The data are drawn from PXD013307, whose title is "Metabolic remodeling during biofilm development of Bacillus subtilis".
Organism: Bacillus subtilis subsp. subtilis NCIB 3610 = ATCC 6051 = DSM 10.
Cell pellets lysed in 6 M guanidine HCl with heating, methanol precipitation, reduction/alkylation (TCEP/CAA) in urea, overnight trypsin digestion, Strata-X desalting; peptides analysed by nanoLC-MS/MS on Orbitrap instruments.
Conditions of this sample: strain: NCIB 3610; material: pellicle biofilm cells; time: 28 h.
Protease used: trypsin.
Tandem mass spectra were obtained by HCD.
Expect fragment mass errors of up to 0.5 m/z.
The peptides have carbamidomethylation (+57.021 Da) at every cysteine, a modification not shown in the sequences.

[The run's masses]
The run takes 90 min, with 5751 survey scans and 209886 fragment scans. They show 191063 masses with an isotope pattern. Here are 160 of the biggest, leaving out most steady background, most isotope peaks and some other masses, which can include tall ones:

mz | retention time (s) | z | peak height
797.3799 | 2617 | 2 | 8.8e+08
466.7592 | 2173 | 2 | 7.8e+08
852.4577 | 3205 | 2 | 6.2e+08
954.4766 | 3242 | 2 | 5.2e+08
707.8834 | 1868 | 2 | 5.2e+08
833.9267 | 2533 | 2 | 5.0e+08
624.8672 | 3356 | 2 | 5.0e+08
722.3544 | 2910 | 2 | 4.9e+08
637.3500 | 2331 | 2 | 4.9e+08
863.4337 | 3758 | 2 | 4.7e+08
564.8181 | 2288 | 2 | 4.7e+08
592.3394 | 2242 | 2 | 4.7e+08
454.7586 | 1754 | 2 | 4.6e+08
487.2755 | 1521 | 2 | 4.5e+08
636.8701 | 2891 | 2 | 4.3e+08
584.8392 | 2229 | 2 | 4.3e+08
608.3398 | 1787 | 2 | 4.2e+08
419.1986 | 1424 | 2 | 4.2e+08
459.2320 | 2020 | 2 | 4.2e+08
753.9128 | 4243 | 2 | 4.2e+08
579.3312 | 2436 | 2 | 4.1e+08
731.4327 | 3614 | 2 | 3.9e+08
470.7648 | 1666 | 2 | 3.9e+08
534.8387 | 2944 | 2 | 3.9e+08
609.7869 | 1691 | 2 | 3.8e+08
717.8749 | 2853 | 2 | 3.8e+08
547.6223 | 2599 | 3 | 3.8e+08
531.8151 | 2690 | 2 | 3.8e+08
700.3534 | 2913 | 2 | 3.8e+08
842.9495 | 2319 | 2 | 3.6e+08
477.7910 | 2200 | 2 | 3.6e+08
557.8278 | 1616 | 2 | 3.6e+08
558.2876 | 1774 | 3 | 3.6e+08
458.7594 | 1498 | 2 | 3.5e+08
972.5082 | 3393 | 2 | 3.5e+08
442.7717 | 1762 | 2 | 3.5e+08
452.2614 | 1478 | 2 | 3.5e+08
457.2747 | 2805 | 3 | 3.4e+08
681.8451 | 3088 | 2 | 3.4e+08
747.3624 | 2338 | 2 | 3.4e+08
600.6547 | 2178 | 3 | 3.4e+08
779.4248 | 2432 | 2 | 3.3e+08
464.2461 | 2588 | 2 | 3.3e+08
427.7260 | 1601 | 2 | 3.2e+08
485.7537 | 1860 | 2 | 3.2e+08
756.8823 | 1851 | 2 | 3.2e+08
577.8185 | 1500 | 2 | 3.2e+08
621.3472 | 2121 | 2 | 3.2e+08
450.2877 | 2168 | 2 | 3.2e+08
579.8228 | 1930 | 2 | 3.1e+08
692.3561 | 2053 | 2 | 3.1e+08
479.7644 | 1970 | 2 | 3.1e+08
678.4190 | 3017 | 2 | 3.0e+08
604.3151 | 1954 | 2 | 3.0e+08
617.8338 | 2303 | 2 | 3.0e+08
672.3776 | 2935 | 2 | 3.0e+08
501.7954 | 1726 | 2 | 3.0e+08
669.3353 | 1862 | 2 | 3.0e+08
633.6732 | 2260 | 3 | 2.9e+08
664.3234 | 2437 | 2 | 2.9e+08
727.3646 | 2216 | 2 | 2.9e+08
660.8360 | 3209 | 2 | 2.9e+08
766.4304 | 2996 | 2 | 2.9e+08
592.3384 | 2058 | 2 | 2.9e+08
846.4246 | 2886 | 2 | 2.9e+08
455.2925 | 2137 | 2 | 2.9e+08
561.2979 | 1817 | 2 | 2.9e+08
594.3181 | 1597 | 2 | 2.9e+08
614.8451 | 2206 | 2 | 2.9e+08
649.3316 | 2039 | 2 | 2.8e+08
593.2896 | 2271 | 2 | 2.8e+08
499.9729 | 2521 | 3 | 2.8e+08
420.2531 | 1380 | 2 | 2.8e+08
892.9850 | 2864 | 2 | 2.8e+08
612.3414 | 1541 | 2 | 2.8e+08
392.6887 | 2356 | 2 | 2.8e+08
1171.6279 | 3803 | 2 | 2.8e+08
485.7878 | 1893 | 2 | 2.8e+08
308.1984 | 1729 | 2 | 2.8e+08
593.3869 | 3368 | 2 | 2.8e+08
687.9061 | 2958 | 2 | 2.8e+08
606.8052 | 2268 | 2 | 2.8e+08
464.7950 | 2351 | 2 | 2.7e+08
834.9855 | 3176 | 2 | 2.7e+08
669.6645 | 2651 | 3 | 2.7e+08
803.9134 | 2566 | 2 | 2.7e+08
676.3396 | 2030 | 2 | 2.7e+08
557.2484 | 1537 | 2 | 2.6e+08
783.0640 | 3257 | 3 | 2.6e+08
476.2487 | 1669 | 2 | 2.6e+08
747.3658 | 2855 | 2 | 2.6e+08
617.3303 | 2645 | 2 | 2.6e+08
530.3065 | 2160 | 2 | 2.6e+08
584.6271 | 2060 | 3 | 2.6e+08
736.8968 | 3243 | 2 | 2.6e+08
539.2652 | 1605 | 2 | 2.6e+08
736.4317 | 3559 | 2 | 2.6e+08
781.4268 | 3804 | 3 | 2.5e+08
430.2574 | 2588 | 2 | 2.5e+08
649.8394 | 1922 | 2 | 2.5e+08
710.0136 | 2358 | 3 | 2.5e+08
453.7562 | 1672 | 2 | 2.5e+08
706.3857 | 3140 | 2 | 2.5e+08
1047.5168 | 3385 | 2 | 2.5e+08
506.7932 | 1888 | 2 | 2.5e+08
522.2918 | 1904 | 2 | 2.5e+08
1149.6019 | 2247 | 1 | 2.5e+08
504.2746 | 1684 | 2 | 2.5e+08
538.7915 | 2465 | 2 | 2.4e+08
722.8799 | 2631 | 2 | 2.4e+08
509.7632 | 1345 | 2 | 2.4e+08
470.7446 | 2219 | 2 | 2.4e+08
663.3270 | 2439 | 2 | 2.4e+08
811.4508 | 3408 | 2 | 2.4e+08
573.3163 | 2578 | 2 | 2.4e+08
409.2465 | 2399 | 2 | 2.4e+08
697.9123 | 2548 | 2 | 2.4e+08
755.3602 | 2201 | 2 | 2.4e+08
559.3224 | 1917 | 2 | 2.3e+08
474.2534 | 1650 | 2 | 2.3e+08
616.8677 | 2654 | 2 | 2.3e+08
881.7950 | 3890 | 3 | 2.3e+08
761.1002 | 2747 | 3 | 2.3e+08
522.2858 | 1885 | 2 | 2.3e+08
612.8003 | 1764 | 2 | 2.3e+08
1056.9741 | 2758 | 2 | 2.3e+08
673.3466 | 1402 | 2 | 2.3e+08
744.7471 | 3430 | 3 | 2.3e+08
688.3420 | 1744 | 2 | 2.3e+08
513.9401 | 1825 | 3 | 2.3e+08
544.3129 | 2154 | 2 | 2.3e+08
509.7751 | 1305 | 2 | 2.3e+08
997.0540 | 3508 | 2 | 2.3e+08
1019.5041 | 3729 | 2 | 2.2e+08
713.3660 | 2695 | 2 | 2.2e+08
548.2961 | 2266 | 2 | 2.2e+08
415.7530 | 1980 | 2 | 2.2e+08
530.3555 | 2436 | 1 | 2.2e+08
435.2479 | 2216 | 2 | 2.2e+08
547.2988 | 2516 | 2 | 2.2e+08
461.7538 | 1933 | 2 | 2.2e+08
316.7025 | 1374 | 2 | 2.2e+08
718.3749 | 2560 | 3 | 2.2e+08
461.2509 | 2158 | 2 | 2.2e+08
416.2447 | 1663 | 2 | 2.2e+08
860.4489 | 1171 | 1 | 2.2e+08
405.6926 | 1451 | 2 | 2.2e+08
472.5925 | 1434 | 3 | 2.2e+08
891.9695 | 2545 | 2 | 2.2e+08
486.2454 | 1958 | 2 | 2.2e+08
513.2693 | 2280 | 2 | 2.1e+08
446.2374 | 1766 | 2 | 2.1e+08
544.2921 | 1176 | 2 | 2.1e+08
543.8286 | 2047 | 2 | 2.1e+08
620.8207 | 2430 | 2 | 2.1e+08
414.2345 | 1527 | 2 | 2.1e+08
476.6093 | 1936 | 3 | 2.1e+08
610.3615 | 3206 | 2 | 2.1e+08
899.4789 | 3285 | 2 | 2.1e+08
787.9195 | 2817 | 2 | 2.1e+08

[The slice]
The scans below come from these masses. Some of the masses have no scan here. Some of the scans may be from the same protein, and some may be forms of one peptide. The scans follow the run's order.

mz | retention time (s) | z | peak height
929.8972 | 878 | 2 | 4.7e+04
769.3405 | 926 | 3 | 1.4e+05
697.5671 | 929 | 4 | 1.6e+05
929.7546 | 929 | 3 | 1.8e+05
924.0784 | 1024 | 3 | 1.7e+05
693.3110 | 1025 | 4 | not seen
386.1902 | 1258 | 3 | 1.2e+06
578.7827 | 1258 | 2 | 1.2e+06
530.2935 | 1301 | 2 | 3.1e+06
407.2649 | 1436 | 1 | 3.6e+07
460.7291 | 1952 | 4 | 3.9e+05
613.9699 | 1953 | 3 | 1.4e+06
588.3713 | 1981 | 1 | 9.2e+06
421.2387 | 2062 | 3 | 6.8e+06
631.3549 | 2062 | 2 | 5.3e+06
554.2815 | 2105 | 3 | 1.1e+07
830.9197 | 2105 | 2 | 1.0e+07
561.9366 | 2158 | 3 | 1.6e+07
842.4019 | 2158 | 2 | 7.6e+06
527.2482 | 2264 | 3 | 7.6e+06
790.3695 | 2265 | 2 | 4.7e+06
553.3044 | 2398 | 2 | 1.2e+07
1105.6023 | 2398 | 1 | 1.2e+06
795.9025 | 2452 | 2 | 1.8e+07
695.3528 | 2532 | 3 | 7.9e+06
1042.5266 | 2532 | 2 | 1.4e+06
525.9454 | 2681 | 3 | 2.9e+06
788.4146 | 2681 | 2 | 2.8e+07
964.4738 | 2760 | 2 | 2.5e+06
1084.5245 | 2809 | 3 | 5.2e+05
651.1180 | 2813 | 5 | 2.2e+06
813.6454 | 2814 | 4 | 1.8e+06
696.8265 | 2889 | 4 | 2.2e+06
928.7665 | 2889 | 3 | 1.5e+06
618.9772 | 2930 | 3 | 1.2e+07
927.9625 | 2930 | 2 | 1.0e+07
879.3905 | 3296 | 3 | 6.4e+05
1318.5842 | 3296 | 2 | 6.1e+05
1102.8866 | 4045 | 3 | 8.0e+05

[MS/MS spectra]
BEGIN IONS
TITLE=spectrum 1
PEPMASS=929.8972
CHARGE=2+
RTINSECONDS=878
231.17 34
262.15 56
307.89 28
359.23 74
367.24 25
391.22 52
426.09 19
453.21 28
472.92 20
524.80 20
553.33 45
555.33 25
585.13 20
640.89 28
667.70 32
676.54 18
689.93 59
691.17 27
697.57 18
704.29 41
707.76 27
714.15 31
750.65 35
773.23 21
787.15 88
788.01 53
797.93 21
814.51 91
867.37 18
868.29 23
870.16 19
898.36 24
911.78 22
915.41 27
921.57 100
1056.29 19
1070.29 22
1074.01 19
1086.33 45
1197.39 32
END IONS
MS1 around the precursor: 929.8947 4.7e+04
Peaks accounted for: b2 231.17, y2 262.15, b3 359.23, y3 391.22, y14++ 750.65, b7 773.23, y7 787.15, y7 13C 788.01, y8-NH3 898.36, y8 915.41, y10 1086.33
Interpretation: DDQANNDGNKPPSDESR (high, 99%)

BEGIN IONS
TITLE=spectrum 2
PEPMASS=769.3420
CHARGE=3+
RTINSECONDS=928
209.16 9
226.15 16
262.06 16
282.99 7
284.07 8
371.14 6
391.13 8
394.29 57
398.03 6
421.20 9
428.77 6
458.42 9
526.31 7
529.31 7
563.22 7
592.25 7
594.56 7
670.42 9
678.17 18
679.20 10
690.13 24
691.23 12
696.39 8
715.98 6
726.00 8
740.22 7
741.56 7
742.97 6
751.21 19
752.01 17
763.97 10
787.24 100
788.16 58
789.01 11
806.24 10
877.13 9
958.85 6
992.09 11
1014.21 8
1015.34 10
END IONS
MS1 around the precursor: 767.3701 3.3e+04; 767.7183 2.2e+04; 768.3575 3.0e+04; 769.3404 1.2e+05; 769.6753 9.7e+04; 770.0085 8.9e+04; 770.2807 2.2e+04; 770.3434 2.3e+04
Against scan 1, this peptide measures about 447.22 Da heavier. Recurring here: scan 1's y2, y3 and y7. Moved by the same mass: scan 1's b2 to 678.17 (b5 here), b3 to 806.24 (b6 here).
Peaks accounted for: y2 262.06, y3 391.13, y7++ 394.29, y8++ 458.42, b4 563.22, y11-H2O++ 592.25, b5 678.17, y6 690.13, y6 13C 691.23, b12++ 696.39, y14++ or b13-H2O++ 751.21, y7 787.24, y7 13C 788.16, b6 806.24, b17++ 958.85
Interpretation: QYRDDQANNDGNKPPSDESR (fairly high, 90%)

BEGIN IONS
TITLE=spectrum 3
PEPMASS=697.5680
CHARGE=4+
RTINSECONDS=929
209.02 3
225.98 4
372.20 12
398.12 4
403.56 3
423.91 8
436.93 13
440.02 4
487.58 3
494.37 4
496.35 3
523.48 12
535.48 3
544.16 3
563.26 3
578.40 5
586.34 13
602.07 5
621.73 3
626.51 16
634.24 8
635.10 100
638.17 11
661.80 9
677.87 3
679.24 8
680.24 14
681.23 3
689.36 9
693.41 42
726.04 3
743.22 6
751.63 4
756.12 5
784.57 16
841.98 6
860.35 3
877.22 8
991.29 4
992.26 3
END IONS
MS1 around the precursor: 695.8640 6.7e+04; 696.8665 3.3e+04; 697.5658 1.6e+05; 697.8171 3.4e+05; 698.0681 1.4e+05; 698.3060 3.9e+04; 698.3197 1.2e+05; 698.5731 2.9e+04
Relative to scan 2, the neutral mass is about 481.24 Da heavier. The peaks in common include that scan's b4. Shifted by that mass, divided by the ion's charge: that scan's y2 to 743.22 (y6 here), y7++ to 635.10 (y11++ here).
Peaks accounted for: y6++ 372.20, y7++ 436.93, y8++ 494.37, b8++ 496.35, y14+++ 523.48, b4 563.26, y10++ 586.34, y11++ 635.10, p-H2O++++ 693.41, y6 743.22, y13++ 756.12, y14++ 784.57, y15++ 841.98, b7-NH3 860.35, b7 877.22
Interpretation: QYRDDQANNDGNKPPSDESRNPNR (high, 99%)

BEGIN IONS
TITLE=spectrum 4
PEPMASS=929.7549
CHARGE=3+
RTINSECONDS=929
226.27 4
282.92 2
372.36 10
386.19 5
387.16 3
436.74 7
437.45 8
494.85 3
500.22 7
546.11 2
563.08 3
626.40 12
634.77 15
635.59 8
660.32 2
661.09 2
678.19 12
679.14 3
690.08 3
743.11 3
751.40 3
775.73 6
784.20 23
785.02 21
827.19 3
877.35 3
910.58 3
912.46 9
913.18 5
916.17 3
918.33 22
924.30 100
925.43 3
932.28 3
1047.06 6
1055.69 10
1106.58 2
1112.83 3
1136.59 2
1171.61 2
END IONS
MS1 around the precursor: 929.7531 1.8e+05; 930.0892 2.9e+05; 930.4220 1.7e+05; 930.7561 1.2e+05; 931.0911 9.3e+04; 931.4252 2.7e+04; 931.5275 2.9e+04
The same neutral mass as scan 3, in a different charge state and at about the same time. Recurring here: that scan's b4, b7, y6++, y7++, y11++ and y14++.
Peaks accounted for: y6++ 372.36, y3 386.19, y7++ 436.74, y4 500.22, b4-NH3 546.11, b4 563.08, y11++ 634.77, b5-H2O 660.32, b5 678.19, b5 13C 679.14, b13-H2O++ 751.40, y14++ 784.20, b7 877.35, y19++ 1055.69, y10 1171.61
Interpretation: QYRDDQANNDGNKPPSDESRNPNR (fairly high, 90%)

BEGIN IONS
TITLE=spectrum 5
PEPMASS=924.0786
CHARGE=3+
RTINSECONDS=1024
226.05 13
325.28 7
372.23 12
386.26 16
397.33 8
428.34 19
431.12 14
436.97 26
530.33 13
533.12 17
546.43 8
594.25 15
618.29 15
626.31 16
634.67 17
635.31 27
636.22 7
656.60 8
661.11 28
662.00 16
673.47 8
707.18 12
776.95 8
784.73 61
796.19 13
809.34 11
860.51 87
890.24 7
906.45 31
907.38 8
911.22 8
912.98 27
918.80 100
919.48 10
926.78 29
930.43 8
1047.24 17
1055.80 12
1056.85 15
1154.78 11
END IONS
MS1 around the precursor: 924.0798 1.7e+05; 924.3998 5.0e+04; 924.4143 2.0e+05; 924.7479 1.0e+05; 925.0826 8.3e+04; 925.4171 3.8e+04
Relative to scan 4, the neutral mass is about 17.03 Da lighter. The peaks in common include that scan's y3, y6++, y7++ and y19++. Shifted by that mass: that scan's b4 to 546.43, b5 to 661.11, b7 to 860.51.
Peaks accounted for: y6++ 372.23, y3 386.26, b3 431.12, y7++ 436.97, b4 546.43, b5 661.11, y14++ 784.73, b7 860.51, y19++ 1055.80
Interpretation: (pyro)-QYRDDQANNDGNKPPSDESRNPNR (fairly high, 90%)

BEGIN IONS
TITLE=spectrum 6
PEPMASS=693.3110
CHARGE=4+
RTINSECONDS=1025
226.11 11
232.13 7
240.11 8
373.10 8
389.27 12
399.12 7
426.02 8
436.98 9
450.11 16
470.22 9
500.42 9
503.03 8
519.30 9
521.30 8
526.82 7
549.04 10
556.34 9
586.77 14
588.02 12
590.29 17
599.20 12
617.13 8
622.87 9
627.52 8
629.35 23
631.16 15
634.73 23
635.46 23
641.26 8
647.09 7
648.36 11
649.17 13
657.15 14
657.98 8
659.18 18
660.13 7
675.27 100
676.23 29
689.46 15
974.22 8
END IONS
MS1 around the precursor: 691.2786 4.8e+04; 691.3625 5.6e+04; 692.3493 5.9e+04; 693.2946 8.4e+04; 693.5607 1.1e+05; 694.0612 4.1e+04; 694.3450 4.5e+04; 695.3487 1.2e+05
Compared with scan 4, the neutral mass is about 17.03 Da lighter. Shared peaks include that scan's y4, y7++ and y11++.
Peaks accounted for: y7++ 436.98, y4 500.42, y11++ 634.73, b8 974.22
Interpretation: (pyro)-QYRDDQANNDGNKPPSDESRNPNR (fairly high, 90%)

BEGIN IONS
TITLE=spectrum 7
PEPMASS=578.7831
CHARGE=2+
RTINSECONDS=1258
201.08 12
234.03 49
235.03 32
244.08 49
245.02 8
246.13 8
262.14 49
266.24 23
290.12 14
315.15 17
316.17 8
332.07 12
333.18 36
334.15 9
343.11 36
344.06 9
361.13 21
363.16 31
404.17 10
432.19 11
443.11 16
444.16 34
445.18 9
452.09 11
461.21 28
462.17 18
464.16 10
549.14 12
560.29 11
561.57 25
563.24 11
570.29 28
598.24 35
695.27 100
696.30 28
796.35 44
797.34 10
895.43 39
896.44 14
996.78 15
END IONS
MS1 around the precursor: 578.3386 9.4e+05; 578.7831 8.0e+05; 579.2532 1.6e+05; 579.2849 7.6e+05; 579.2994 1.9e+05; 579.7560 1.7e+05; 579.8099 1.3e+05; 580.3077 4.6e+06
Peaks accounted for: a2 234.03, b2-H2O 244.08, b2 262.14, y2-H2O 315.15, y2 or a3 333.18, b3-H2O 343.11, b3 361.13, b4-H2O or y3-NH3 444.16, y3 461.21, y4 598.24, y5 695.27, b6 696.30, y6 796.35, y6 13C 797.34, y7 895.43, y7 13C 896.44
Interpretation: CTVTPHQWK (high, 99%)

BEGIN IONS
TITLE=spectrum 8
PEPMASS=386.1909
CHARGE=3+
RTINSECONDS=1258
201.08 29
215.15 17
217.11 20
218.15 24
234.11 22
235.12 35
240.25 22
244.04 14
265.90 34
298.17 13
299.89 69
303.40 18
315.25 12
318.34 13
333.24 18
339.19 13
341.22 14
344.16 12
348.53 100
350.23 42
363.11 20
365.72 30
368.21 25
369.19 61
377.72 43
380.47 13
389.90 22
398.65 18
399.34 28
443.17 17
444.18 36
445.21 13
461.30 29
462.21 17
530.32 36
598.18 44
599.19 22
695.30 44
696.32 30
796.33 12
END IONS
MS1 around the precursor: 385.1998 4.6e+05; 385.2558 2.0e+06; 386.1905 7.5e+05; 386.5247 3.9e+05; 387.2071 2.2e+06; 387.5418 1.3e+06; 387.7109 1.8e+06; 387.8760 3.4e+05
The same neutral mass as scan 7, in a different charge state and at about the same time. Recurring here: that scan's y3, y4, y5 and y6.
Peaks accounted for: a2 234.11, b2-H2O 244.04, y4++ 299.89, y2-H2O 315.25, y2 333.24, y5++ or b6++ 348.53, p-H2O+++ 380.47, y6++ 398.65, y3-H2O 443.17, y3 461.30, y4 598.18, y4 13C 599.19, y5 695.30, y6 796.33
Interpretation: CTVTPHQWK (high, 99%)

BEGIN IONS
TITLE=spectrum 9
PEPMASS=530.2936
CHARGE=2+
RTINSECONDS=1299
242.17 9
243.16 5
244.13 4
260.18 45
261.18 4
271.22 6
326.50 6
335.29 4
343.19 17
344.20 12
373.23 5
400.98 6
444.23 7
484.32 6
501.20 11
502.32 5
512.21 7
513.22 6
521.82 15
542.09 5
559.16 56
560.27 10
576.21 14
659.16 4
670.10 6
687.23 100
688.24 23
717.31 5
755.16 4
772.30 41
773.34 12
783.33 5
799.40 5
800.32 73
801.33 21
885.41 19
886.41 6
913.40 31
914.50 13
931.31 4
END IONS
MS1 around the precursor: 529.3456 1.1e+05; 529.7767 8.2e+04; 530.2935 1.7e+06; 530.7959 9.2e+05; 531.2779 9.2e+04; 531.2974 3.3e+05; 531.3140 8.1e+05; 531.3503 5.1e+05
Peaks accounted for: y2-H2O 242.17, y2 260.18, b3 343.19, y3 373.23, b4 444.23, y4-NH3 484.32, y4 501.20, y4 13C 502.32, b5-NH3 542.09, b5 559.16, b5 13C 560.27, b6 687.23, b6 13C 688.24, y6 717.31, b7-NH3 783.33, b7 800.32, b7 13C 801.33, y8-H2O or a8 885.41, b8 913.40, b8 13C 914.50
Interpretation: RADTDQILK (high, 99%)

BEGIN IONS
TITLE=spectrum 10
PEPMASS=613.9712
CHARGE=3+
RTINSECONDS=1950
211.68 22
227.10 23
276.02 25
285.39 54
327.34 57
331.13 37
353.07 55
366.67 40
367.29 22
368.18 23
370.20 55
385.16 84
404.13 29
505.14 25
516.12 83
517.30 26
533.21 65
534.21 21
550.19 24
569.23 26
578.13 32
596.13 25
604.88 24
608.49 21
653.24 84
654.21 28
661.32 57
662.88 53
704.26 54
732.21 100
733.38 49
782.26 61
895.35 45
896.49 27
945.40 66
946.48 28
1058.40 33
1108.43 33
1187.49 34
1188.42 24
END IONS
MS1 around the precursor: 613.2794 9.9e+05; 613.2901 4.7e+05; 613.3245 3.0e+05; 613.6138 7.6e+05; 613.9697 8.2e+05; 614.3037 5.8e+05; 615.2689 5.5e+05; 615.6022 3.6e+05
Peaks accounted for: y5++ 327.34, b6++ 331.13, b4-NH3 353.07, b7++ 366.67, y3-NH3 368.18, b4 or y8+++ 370.20, y3 385.16, a5 505.14, y4 516.12, y4 13C 517.30, b5 533.21, b5 13C 534.21, y5 653.24, b6 661.32, b11++ 662.88, b7 732.21, b7 13C 733.38, y6 782.26, b8 895.35, b8 13C 896.49, y7 945.40, y7 13C 946.48, b9 1058.40, y8 1108.43, b10 1187.49, b10 13C 1188.42
Interpretation: RAAAYQAYYEHMPLR (high, 99%)

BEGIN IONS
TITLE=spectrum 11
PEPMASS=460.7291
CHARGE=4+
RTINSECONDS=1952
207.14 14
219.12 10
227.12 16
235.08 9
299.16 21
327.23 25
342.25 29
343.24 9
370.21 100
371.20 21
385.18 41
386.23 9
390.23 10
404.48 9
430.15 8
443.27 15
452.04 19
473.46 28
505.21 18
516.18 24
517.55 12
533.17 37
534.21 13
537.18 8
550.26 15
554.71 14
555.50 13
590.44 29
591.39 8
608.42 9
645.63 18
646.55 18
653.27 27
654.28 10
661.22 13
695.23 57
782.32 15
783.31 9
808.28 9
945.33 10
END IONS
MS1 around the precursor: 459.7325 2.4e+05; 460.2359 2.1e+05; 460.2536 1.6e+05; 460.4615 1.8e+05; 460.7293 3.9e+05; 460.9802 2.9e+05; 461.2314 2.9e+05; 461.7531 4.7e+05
Same neutral mass as scan 10, at another charge and at about the same time. The peaks in common include scan 10's b5, b6, y3, y4, y5, y5++, y6 and y7.
Peaks accounted for: b3 299.16, y5++ 327.23, b4 or y8+++ 370.21, y3 385.18, y3 13C 386.23, y7++ 473.46, a5 505.21, y4 516.18, b5 533.17, b5 13C 534.21, y8++ 554.71, y9++ 590.44, y5 653.27, b6 661.22, y6 782.32, y6 13C 783.31, y7 945.33
Interpretation: RAAAYQAYYEHMPLR (high, 99%)

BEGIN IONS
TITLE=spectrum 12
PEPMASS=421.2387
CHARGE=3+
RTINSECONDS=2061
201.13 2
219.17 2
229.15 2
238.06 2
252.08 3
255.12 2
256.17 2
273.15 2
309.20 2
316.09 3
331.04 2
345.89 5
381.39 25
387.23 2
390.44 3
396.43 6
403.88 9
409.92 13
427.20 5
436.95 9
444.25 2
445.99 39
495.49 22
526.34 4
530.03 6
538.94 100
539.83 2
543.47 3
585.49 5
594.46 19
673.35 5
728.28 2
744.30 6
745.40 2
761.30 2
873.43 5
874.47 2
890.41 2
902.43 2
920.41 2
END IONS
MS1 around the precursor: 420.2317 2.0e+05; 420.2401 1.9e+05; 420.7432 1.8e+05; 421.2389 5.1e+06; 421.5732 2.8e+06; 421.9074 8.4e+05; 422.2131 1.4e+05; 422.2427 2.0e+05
Peaks accounted for: y5++ 345.89, y6++ 381.39, b8++ 409.92, y3-NH3 427.20, y7-H2O++ 436.95, y7++ 445.99, y8++ 495.49, y4-NH3 526.34, y9-H2O++ 530.03, y9++ 538.94, y4 543.47, y5-NH3 673.35, y7-NH3 873.43, y7-NH3 13C 874.47
Interpretation: GQSVEAFVLRR (high, 99%)

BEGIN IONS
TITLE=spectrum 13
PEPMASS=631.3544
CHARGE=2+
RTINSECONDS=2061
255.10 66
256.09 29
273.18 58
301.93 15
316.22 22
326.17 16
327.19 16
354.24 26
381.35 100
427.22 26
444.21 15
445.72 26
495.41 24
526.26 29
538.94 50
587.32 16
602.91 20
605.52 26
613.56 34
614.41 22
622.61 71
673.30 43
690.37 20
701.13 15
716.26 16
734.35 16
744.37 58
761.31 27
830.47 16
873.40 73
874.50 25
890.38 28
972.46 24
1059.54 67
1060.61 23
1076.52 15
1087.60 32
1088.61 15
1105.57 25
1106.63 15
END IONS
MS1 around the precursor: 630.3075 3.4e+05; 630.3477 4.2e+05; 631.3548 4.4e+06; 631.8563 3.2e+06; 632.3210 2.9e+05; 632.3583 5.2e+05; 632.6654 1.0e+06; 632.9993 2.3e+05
Same neutral mass as scan 12, at another charge and at about the same time. Recurring here: scan 12's y6++, y7++, y8++ and y9++.
Peaks accounted for: b3-H2O 255.10, b3 273.18, b4-H2O 354.24, y6++ 381.35, y3-NH3 427.22, y3 444.21, y7++ 445.72, y8++ 495.41, y4-NH3 526.26, y9++ 538.94, y10++ 602.91, p-H2O++ 622.61, y5 690.37, b7-H2O 701.13, y6 761.31, y7 890.38, y8-NH3 972.46, y9 1076.52, b10 1087.60, b10 13C 1088.61
Interpretation: GQSVEAFVLRR (high, 99%)

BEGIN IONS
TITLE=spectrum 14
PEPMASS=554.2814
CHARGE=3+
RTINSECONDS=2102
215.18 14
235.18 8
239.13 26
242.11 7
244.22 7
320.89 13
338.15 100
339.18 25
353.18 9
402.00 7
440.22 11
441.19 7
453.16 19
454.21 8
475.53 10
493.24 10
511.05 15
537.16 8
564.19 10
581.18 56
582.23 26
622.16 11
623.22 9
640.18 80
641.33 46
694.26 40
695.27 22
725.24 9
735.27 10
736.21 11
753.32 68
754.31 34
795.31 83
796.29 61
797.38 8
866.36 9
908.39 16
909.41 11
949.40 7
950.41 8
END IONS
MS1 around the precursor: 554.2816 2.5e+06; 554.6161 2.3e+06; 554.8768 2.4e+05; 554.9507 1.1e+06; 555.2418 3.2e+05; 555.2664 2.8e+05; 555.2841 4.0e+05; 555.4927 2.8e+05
Peaks accounted for: b2 239.13, y2 338.15, b3 353.18, b4 440.22, y3 453.16, b5 511.05, y4-NH3 564.19, y4 581.18, y4 13C 582.23, b6-H2O 622.16, b6 640.18, y5 694.26, y5 13C 695.27, b7-NH3 736.21, b7 753.32, b7 13C 754.31, y6 795.31, b8 866.36, y7 908.39, y7 13C 909.41, b9-H2O 949.40, b9-NH3 950.41
Interpretation: THNSAEIITLQDYR (high, 99%)

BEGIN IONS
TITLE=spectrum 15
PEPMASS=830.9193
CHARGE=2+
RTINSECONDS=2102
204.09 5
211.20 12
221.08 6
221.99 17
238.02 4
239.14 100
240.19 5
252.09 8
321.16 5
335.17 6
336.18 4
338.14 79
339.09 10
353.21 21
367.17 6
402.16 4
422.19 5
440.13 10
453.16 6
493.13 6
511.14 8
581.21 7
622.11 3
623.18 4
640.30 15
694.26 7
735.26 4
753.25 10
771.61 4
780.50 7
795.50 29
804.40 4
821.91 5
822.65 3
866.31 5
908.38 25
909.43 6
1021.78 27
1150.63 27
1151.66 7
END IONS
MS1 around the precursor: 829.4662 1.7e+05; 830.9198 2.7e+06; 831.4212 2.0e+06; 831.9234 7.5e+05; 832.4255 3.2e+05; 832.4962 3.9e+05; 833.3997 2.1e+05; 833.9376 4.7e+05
The same neutral mass as scan 14, at another charge and at about the same time. Recurring here: scan 14's b7, b8, y2, y3, y4, y5, y6 and y7.
Peaks accounted for: a2 211.20, b2-H2O 221.08, b2-NH3 221.99, b2 239.14, y2-NH3 321.16, b3-H2O 335.17, y2 338.14, b3 353.21, b4-H2O 422.19, b4 440.13, y3 453.16, b5-H2O 493.13, b5 511.14, y4 581.21, b6-H2O 622.11, b6-NH3 623.18, b6 640.30, y5 694.26, b7-H2O 735.26, b7 753.25, y13++ 780.50, y6 795.50, p-H2O++ 821.91, b8 866.31, y7 908.38, y7 13C 909.43, y8 1021.78, y9 1150.63, y9 13C 1151.66
Interpretation: THNSAEIITLQDYR (high, 99%)

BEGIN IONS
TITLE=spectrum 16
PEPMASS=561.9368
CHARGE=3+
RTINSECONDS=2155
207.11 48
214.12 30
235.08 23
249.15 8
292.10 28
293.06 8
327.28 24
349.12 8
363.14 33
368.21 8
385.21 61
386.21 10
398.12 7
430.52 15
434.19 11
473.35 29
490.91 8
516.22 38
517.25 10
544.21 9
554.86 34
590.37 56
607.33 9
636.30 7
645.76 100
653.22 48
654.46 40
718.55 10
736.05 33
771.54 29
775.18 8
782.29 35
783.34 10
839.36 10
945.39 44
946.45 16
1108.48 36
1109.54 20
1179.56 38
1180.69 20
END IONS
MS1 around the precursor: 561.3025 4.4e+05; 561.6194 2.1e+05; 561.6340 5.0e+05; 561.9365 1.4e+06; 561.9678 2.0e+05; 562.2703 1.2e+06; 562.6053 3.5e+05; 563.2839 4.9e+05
Relative to scan 11, this peptide measures about 156.10 Da lighter. Recurring here: that scan's y4, y5, y5++, y6, y7, y7++, y8++ and y9++.
Peaks accounted for: b3 214.12, y5++ 327.28, a4 349.12, y3-NH3 368.21, y3 385.21, y3 13C 386.21, y7++ 473.35, y11+++ 490.91, y4 516.22, y4 13C 517.25, y8++ 554.86, y9++ 590.37, y5-NH3 636.30, y5 653.22, y11++ 736.05, y12++ 771.54, y6 782.29, y6 13C 783.34, y7 945.39, y7 13C 946.45, y8 1108.48, y8 13C 1109.54, y9 1179.56, y9 13C 1180.69
Interpretation: AAAYQAYYEHMPLR (high, 99%)

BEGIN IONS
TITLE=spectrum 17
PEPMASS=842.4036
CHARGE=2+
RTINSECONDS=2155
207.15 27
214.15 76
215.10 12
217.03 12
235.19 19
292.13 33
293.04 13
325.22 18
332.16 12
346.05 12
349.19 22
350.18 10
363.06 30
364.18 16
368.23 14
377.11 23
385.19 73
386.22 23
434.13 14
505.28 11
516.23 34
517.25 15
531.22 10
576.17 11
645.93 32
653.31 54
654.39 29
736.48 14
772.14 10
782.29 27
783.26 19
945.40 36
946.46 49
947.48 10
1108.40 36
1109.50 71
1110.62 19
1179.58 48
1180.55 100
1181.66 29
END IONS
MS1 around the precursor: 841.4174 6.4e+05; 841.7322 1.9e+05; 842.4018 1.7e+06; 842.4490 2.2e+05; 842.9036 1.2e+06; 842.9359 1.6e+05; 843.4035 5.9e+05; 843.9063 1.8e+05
The same neutral mass as scan 16, in a different charge state and at about the same time. Shared peaks include that scan's b3, y3, y4, y5, y6, y7, y8 and y9.
Peaks accounted for: b3 214.15, a4 349.19, y3-NH3 368.23, b4 377.11, y3 385.19, y3 13C 386.22, b5 505.28, y4 516.23, y4 13C 517.25, b6 576.17, y5 653.31, y6 782.29, y7 945.40, y8 1108.40, y9 1179.58
Interpretation: AAAYQAYYEHMPLR (high, 99%)

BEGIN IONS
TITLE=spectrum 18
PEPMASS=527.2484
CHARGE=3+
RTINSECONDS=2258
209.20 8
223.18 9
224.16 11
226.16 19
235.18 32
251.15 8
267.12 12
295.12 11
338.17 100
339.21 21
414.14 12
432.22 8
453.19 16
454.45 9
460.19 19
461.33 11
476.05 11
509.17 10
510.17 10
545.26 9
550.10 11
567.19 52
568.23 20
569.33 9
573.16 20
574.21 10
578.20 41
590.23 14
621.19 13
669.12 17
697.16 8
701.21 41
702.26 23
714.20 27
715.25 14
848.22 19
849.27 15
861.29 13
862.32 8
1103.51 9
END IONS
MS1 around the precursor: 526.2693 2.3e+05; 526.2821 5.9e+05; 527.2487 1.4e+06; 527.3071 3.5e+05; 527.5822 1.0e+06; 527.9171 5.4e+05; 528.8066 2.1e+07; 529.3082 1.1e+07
Peaks accounted for: y2 338.17, y9+++ 414.14, y3 453.19, b4-H2O 460.19, y4 567.19, y4 13C 568.23, b5-H2O 573.16, y10++ 669.12, b6-H2O 701.21, b6-H2O 13C 702.26, y5 714.20, y5 13C 715.25, y6 861.29, y6 13C 862.32
Interpretation: ENPHIQFFNDYR (high, 99%)

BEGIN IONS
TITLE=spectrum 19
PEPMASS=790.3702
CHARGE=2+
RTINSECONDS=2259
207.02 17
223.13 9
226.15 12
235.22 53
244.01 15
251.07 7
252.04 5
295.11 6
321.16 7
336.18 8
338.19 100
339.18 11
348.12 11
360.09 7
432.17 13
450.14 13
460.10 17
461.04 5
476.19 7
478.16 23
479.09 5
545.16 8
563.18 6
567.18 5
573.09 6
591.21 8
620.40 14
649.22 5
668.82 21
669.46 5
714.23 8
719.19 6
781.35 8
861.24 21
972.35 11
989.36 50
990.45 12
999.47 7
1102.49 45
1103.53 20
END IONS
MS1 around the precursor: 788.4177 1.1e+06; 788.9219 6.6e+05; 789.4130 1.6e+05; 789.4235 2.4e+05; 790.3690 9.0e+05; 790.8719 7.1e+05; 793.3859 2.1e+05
The same neutral mass as scan 18, in a different charge state and at about the same time. The peaks in common include that scan's y2, y4, y5, y6 and y10++.
Peaks accounted for: b2-H2O 226.15, b2 244.01, y2-NH3 321.16, y2 338.19, b6++ 360.09, a4 450.14, b4-H2O 460.10, b4 478.16, b4 13C 479.09, a5 563.18, y4 567.18, b5-H2O 573.09, b5 591.21, y9++ 620.40, y10++ 668.82, y5 714.23, b6 719.19, p-H2O++ 781.35, y6 861.24, y7-NH3 972.35, y7 989.36, y7 13C 990.45, y8 1102.49, y8 13C 1103.53
Interpretation: ENPHIQFFNDYR (high, 99%)

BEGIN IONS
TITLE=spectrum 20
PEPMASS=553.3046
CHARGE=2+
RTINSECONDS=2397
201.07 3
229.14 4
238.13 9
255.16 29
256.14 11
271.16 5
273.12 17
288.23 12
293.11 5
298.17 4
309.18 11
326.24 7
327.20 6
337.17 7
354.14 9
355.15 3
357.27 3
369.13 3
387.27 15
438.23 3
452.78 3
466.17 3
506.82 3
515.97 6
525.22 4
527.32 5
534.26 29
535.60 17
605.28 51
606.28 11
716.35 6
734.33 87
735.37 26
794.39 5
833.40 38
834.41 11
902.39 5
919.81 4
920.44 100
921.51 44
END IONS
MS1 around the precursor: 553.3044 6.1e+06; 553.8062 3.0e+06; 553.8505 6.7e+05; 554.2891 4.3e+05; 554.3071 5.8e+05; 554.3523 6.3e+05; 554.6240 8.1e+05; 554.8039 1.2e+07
Relative to scan 13, the neutral mass is about 156.10 Da lighter. Shared peaks include scan 13's b3. Moved by the same mass: that scan's y3 to 288.23 (y2 here), y5 to 534.26 (y4 here), y6 to 605.28 (y5 here), y7 to 734.33 (y6 here), y9 to 920.44 (y8 here).
Peaks accounted for: b3-H2O 255.16, y2-NH3 271.16, b3 273.12, y2 288.23, b4-H2O 354.14, y3-H2O 369.13, y3 387.27, y4 534.26, y5 605.28, y5 13C 606.28, y6-H2O 716.35, y6 734.33, y6 13C 735.37, y7 833.40, y7 13C 834.41, y8-H2O 902.39, y8 920.44, y8 13C 921.51
Interpretation: GQSVEAFVLR (high, 99%)

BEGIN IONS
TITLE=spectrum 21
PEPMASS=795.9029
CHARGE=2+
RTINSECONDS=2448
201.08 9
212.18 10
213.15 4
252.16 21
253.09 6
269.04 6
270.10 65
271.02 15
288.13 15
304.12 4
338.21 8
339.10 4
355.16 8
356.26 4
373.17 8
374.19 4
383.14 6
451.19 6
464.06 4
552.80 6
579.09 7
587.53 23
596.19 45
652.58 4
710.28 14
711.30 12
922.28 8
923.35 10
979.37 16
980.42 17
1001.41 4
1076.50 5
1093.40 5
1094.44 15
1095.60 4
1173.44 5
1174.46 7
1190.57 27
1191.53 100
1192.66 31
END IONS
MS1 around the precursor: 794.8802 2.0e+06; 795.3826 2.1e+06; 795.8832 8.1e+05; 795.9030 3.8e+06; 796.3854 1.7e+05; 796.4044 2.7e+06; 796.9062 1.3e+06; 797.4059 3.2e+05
Peaks accounted for: b2 201.08, b3-H2O 270.10, b3 288.13, y2 338.21, a4 373.17, b4-H2O 383.14, y3 451.19, y10++ 596.19, y5 710.28, y7 922.28, y8 979.37, y9-NH3 1076.50, y9 1093.40, y10-NH3 1173.44, y10 1190.57
Interpretation: ISSLPNGPDMQLYR (high, 99%)

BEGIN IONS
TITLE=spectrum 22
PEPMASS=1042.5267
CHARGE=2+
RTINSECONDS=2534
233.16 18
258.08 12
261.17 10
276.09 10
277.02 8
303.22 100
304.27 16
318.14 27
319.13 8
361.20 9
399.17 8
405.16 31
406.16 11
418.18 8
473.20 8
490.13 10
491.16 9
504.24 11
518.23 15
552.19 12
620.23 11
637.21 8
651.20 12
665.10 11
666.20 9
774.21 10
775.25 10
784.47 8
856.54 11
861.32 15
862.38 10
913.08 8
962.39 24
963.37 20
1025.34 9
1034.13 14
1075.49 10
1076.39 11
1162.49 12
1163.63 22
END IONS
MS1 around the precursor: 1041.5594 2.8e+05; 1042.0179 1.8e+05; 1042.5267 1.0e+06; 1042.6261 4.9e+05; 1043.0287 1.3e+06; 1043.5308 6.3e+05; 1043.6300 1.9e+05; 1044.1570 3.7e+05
Peaks accounted for: a2 233.16, b2 261.17, y2 303.22, b3 318.14, a4 361.20, y3 418.18, a5 490.13, b5 518.23, a6 637.21, y8 774.21, y9 861.32, y9 13C 862.38, y10 962.39, y11 1075.49, y12 1162.49
Interpretation: IFGAEFVGTSITSGGNGADKR (high, 99%)

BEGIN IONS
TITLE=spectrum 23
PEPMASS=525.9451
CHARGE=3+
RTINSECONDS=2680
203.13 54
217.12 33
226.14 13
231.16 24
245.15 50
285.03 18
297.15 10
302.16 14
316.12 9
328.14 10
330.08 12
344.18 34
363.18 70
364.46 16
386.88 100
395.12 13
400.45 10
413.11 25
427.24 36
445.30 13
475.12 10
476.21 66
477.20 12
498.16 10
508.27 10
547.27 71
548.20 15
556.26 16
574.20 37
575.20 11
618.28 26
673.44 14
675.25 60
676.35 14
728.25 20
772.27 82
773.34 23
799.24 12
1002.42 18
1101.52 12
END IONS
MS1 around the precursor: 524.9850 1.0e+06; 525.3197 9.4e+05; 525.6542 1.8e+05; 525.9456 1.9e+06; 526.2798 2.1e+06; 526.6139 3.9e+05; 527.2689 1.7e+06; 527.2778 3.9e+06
Peaks accounted for: a2 203.13, b2 231.16, b3 328.14, y3 363.18, y8++ 386.88, b4 475.12, y4 476.21, y4 13C 477.20, y5 547.27, y5 13C 548.20, b5-H2O 556.26, b5 574.20, b5 13C 575.20, y6 618.28, y13++ 673.44, y7 or b6 675.25, y8 772.27, y8 13C 773.34, y10 1002.42, y11 1101.52
Interpretation: VMPFVTEPGAAISTR (high, 99%)

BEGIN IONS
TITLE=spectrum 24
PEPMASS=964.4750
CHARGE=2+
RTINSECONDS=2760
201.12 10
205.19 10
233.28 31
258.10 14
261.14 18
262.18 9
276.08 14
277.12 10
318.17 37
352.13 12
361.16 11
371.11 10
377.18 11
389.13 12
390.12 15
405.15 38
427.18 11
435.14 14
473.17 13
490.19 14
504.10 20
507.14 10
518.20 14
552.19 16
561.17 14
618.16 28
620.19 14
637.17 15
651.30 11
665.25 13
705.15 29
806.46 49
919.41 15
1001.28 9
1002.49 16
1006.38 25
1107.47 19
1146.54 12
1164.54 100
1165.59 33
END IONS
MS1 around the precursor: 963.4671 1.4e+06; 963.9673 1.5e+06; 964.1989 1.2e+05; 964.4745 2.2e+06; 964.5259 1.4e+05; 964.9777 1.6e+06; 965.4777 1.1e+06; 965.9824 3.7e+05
Compared with scan 22, this peptide measures about 156.10 Da lighter. Shared peaks include scan 22's b2, b3 and b5. Shifted by that mass: scan 22's y8 to 618.16 (y7 here), y9 to 705.15 (y8 here), y11 to 919.41 (y10 here), y12 to 1006.38 (y11 here).
Peaks accounted for: a2 233.28, b2 261.14, b3 318.17, a4 361.16, b4-H2O 371.11, b4 389.13, y4 390.12, a5 490.19, y5 504.10, b5 518.20, y6 561.17, y7 618.16, a6 637.17, b6 665.25, y8 705.15, y10 919.41, y11 1006.38, y12 1107.47, y13 1164.54, y13 13C 1165.59
Interpretation: IFGAEFVGTSITSGGNGADK (high, 99%)

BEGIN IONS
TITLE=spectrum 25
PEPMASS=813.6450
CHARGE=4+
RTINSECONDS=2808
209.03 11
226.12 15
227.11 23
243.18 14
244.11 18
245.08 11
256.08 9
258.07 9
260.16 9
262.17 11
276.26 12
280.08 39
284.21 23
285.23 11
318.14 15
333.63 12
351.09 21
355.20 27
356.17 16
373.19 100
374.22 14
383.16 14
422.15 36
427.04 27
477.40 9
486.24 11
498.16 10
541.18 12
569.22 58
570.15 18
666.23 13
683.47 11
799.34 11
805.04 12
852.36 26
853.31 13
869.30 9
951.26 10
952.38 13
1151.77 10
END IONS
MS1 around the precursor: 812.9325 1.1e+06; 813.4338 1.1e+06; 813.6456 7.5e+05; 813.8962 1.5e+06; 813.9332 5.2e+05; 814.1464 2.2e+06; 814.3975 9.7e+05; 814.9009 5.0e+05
Peaks accounted for: y2-H2O 258.07, b3-H2O 262.17, b3 280.08, b7++ 333.63, b4 351.09, y3-H2O 355.20, y3 373.19, y3 13C 374.22, b5 422.15, y4 486.24, b6 569.22, b6 13C 570.15, b7 666.23, y7 799.34, b8 852.36, b8 13C 853.31
Interpretation: AAHAAFPWVVTWDDHEVENNYANKIPEK (high, 99%)

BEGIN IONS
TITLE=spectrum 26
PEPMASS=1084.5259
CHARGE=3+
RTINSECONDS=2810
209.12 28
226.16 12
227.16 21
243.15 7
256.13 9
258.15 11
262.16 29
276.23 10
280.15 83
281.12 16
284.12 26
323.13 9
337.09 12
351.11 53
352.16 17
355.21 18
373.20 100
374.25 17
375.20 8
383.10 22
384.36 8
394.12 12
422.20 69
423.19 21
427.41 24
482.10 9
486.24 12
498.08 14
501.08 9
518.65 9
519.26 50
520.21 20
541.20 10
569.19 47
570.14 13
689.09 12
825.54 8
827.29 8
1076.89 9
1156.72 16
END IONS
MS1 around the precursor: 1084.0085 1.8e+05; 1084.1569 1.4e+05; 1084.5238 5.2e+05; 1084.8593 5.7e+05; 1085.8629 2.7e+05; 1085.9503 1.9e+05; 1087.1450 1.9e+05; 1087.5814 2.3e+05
Same neutral mass as scan 25, at another charge and at about the same time. Recurring here: scan 25's b3, b4, b5, y3 and y4.
Peaks accounted for: y4++ 243.15, y2-H2O 258.15, b3-H2O 262.16, y2 or b6-H2O++ 276.23, b3 280.15, a4 323.13, b4 351.11, b4 13C 352.16, y3-H2O 355.21, y3 373.20, y3 13C 374.25, b5 422.20, b5 13C 423.19, y4 486.24, b6 or b15+++ 569.19
Interpretation: AAHAAFPWVVTWDDHEVENNYANKIPEK (fairly high, 90%)

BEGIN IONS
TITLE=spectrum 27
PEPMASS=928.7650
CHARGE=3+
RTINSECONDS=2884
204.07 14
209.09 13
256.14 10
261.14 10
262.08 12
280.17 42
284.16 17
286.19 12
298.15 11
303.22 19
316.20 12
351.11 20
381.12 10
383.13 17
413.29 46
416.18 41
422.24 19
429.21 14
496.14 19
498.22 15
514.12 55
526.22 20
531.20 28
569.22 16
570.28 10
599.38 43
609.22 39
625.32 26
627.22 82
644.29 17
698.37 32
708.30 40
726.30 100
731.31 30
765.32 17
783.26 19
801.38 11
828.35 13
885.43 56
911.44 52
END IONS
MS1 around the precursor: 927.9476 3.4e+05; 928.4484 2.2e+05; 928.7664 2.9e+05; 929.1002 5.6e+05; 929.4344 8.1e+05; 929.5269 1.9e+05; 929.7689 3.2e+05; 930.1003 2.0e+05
Relative to scan 25, the neutral mass is about 467.28 Da lighter. The peaks in common include scan 25's b3, b4, b5 and b6.
Peaks accounted for: y2 261.14, b3-H2O 262.08, b3 280.17, b4 351.11, b5 422.24, b6 569.22, y5 609.22, b19+++ 726.30
Interpretation: AAHAAFPWVVTWDDHEVENNYANK (fairly high, 90%)

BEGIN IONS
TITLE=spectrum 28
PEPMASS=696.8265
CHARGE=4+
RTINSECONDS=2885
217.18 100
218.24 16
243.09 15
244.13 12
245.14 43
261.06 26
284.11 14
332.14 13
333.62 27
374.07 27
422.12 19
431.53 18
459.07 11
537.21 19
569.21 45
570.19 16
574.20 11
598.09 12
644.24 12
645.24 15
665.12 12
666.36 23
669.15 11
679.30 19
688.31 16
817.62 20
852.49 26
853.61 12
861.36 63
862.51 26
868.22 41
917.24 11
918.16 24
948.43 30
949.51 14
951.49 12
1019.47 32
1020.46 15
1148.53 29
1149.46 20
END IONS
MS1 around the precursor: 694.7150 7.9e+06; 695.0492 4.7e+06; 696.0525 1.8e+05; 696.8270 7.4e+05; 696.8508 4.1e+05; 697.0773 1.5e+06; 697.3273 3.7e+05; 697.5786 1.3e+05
The same neutral mass as scan 27, in a different charge state and at about the same time. The peaks in common include scan 27's b5, b6 and y2.
Peaks accounted for: y2-H2O 243.09, y2 261.06, y3 332.14, b7++ 333.62, b5 422.12, b6 569.21, b6 13C 570.19, y16+++ or b17+++ 645.24, b7 666.36, b12++ 669.15, b18+++ 688.31, y13++ 817.62, b8 or y7 852.49, y14++ 868.22, y15++ or b16++ 917.24, y8 or b9 951.49
Interpretation: AAHAAFPWVVTWDDHEVENNYANK (high, 99%)

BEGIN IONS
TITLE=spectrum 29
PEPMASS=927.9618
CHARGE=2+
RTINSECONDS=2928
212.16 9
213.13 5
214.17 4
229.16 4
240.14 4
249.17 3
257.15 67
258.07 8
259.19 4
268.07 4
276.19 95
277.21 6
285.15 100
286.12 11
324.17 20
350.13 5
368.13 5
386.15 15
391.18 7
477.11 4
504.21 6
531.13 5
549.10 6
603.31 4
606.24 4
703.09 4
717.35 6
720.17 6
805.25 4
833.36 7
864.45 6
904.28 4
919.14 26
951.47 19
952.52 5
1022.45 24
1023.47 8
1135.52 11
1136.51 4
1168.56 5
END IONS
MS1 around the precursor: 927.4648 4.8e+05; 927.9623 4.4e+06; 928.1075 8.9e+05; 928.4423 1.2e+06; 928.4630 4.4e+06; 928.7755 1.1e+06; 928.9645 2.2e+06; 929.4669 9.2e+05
Peaks accounted for: a2 257.15, b2-NH3 268.07, y2 276.19, b2 285.15, b3-H2O 368.13, b3 386.15, y3 391.18, y4 504.21, b4-H2O 531.13, b4 549.10, y5 603.31, b5 606.24, y6 717.35, b6 720.17, b7 833.36, y7 864.45, b8 904.28, p-H2O++ 919.14, y8 951.47, y8 13C 952.52, y9 1022.45, y9 13C 1023.47, y10 1135.52, y10 13C 1136.51
Interpretation: HFTYGNLASFNVLDTR (high, 99%)

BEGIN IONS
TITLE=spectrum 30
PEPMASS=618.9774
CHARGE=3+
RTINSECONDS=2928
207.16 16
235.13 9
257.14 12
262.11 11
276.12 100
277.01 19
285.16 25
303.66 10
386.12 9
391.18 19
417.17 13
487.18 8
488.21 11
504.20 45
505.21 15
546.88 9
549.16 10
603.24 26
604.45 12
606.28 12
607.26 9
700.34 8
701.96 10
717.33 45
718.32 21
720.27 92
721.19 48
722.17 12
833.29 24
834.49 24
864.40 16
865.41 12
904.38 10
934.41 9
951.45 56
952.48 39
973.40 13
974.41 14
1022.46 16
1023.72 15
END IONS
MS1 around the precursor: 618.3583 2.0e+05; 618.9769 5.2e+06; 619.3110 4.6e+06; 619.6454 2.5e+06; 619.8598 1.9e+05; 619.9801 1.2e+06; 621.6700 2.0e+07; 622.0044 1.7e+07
The same neutral mass as scan 29, at another charge and at about the same time. The peaks in common include scan 29's y2, y3, y4, y5, y6, y7, y8 and y9.
Peaks accounted for: a2 257.14, y2 276.12, b2 285.16, b5++ 303.66, b3 386.12, y3 391.18, b7++ 417.17, y4-NH3 or b9-H2O++ 487.18, y4 504.20, y4 13C 505.21, b4 549.16, y5 603.24, b5 606.28, y6-NH3 700.34, y6 717.33, y6 13C 718.32, b6 720.27, b6 13C 721.19, b7 833.29, y7 864.40, b8 904.38, y8-NH3 934.41, y8 951.45, y8 13C 952.48, b9-H2O 973.40, b9-NH3 974.41, y9 1022.46
Interpretation: HFTYGNLASFNVLDTR (high, 99%)

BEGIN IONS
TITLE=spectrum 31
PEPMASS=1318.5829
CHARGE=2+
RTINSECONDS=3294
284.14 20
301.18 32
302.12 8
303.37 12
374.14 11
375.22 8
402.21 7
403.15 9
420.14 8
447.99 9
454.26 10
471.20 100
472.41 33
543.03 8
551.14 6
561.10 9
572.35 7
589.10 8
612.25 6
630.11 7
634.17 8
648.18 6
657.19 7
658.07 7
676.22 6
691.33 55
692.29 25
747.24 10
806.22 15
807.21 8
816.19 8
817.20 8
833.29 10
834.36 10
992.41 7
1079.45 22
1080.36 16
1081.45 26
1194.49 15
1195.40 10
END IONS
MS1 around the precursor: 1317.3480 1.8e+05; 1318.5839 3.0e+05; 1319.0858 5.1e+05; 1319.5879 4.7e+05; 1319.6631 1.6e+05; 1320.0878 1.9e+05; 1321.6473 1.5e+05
Peaks accounted for: b2-NH3 284.14, b2 301.18, y3 374.14, a3 420.14, y4-NH3 454.26, y4 471.20, b5-NH3 589.10, y5 634.17, b6-NH3 676.22, y6 691.33, y6 13C 692.29, b7-NH3 747.24, y7 806.22, y7 13C 807.21, b8-H2O 833.29, b8-NH3 834.36, y8 992.41, y9 1079.45, y9 13C 1080.36, y10 1194.49, y10 13C 1195.40
Interpretation: WNFGTSASPIYSMDSWDGYPAQR (high, 99%)

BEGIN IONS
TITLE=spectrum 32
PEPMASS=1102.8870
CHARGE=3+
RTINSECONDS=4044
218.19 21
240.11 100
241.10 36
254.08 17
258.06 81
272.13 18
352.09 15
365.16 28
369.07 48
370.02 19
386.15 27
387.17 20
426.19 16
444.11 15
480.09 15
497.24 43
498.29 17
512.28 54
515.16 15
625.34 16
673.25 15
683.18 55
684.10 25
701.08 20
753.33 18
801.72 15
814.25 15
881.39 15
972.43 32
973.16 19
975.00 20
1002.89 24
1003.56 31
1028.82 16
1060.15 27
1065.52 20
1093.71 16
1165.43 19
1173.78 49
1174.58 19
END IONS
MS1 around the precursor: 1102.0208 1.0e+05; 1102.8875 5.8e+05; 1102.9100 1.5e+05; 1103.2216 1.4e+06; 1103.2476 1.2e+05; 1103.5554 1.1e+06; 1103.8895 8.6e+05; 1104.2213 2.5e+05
Peaks accounted for: y2 218.19, b2-H2O 240.11, b2 258.06, y3 365.16, b3-H2O 369.07, b4-H2O 497.24, b4-H2O 13C 498.29, y4 512.28, b4 515.16, y5 625.34, a5 673.25, b5-H2O 683.18, b5-H2O 13C 684.10, y6 753.33, y13++ 801.72, b6 814.25, y7 881.39, y17++ 975.00, y18++ 1002.89, y9 1065.52, y21++ 1173.78
Interpretation: EQEQWLFNNLGSSTAHWNVLAQQIFFAK (high, 99%)

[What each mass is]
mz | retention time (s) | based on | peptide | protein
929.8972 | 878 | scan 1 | DDQANNDGNKPPSDESR | phoD
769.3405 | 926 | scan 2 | QYRDDQANNDGNKPPSDESR | phoD
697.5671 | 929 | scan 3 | QYRDDQANNDGNKPPSDESRNPNR | phoD
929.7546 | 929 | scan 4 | QYRDDQANNDGNKPPSDESRNPNR | phoD
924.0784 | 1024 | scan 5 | (pyro)-QYRDDQANNDGNKPPSDESRNPNR | phoD
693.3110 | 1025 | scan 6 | (pyro)-QYRDDQANNDGNKPPSDESRNPNR | phoD
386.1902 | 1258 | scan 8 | CTVTPHQWK | phoD
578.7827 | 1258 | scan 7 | CTVTPHQWK | phoD
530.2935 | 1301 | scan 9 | RADTDQILK | phoD
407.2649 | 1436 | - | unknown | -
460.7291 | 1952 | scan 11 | RAAAYQAYYEHMPLR | phoD
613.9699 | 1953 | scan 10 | RAAAYQAYYEHMPLR | phoD
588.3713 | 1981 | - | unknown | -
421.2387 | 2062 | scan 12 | GQSVEAFVLRR | phoD
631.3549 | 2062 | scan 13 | GQSVEAFVLRR | phoD
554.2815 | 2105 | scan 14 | THNSAEIITLQDYR | phoD
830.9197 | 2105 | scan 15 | THNSAEIITLQDYR | phoD
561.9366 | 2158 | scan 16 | AAAYQAYYEHMPLR | phoD
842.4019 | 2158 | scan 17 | AAAYQAYYEHMPLR | phoD
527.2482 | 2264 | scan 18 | ENPHIQFFNDYR | phoD
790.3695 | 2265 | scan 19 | ENPHIQFFNDYR | phoD
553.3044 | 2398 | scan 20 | GQSVEAFVLR | phoD
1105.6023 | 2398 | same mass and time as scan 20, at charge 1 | GQSVEAFVLR | phoD
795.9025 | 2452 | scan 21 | ISSLPNGPDMQLYR | phoD
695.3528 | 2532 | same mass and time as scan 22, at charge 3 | IFGAEFVGTSITSGGNGADKR | phoD
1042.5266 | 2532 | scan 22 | IFGAEFVGTSITSGGNGADKR | phoD
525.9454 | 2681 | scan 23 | VMPFVTEPGAAISTR | phoD
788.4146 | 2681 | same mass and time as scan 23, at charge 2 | VMPFVTEPGAAISTR | phoD
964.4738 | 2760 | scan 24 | IFGAEFVGTSITSGGNGADK | phoD
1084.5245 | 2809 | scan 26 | AAHAAFPWVVTWDDHEVENNYANKIPEK | phoD
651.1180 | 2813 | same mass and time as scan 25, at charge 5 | AAHAAFPWVVTWDDHEVENNYANKIPEK | phoD
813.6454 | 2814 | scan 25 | AAHAAFPWVVTWDDHEVENNYANKIPEK | phoD
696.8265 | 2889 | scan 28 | AAHAAFPWVVTWDDHEVENNYANK | phoD
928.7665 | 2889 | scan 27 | AAHAAFPWVVTWDDHEVENNYANK | phoD
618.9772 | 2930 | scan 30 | HFTYGNLASFNVLDTR | phoD
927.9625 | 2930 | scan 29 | HFTYGNLASFNVLDTR | phoD
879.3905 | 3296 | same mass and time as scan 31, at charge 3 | WNFGTSASPIYSMDSWDGYPAQR | phoD
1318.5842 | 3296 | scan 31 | WNFGTSASPIYSMDSWDGYPAQR | phoD
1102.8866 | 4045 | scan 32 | EQEQWLFNNLGSSTAHWNVLAQQIFFAK | phoD

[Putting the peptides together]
- Scans 1, 2, 3, 4, 5, 6, 7, 8, 9, 10, 11, 12, 13, 14, 15, 16, 17, 18, 19, 20, 21, 22, 23, 24, 25, 26, 27, 28, 29, 30, 31 and 32: 20 peptides of Alkaline phosphatase D (phoD, P42251). These scans cover residues 226-239, 253-359, 365-415, 456-496, 501-509 and 514-528 of its 583 residues.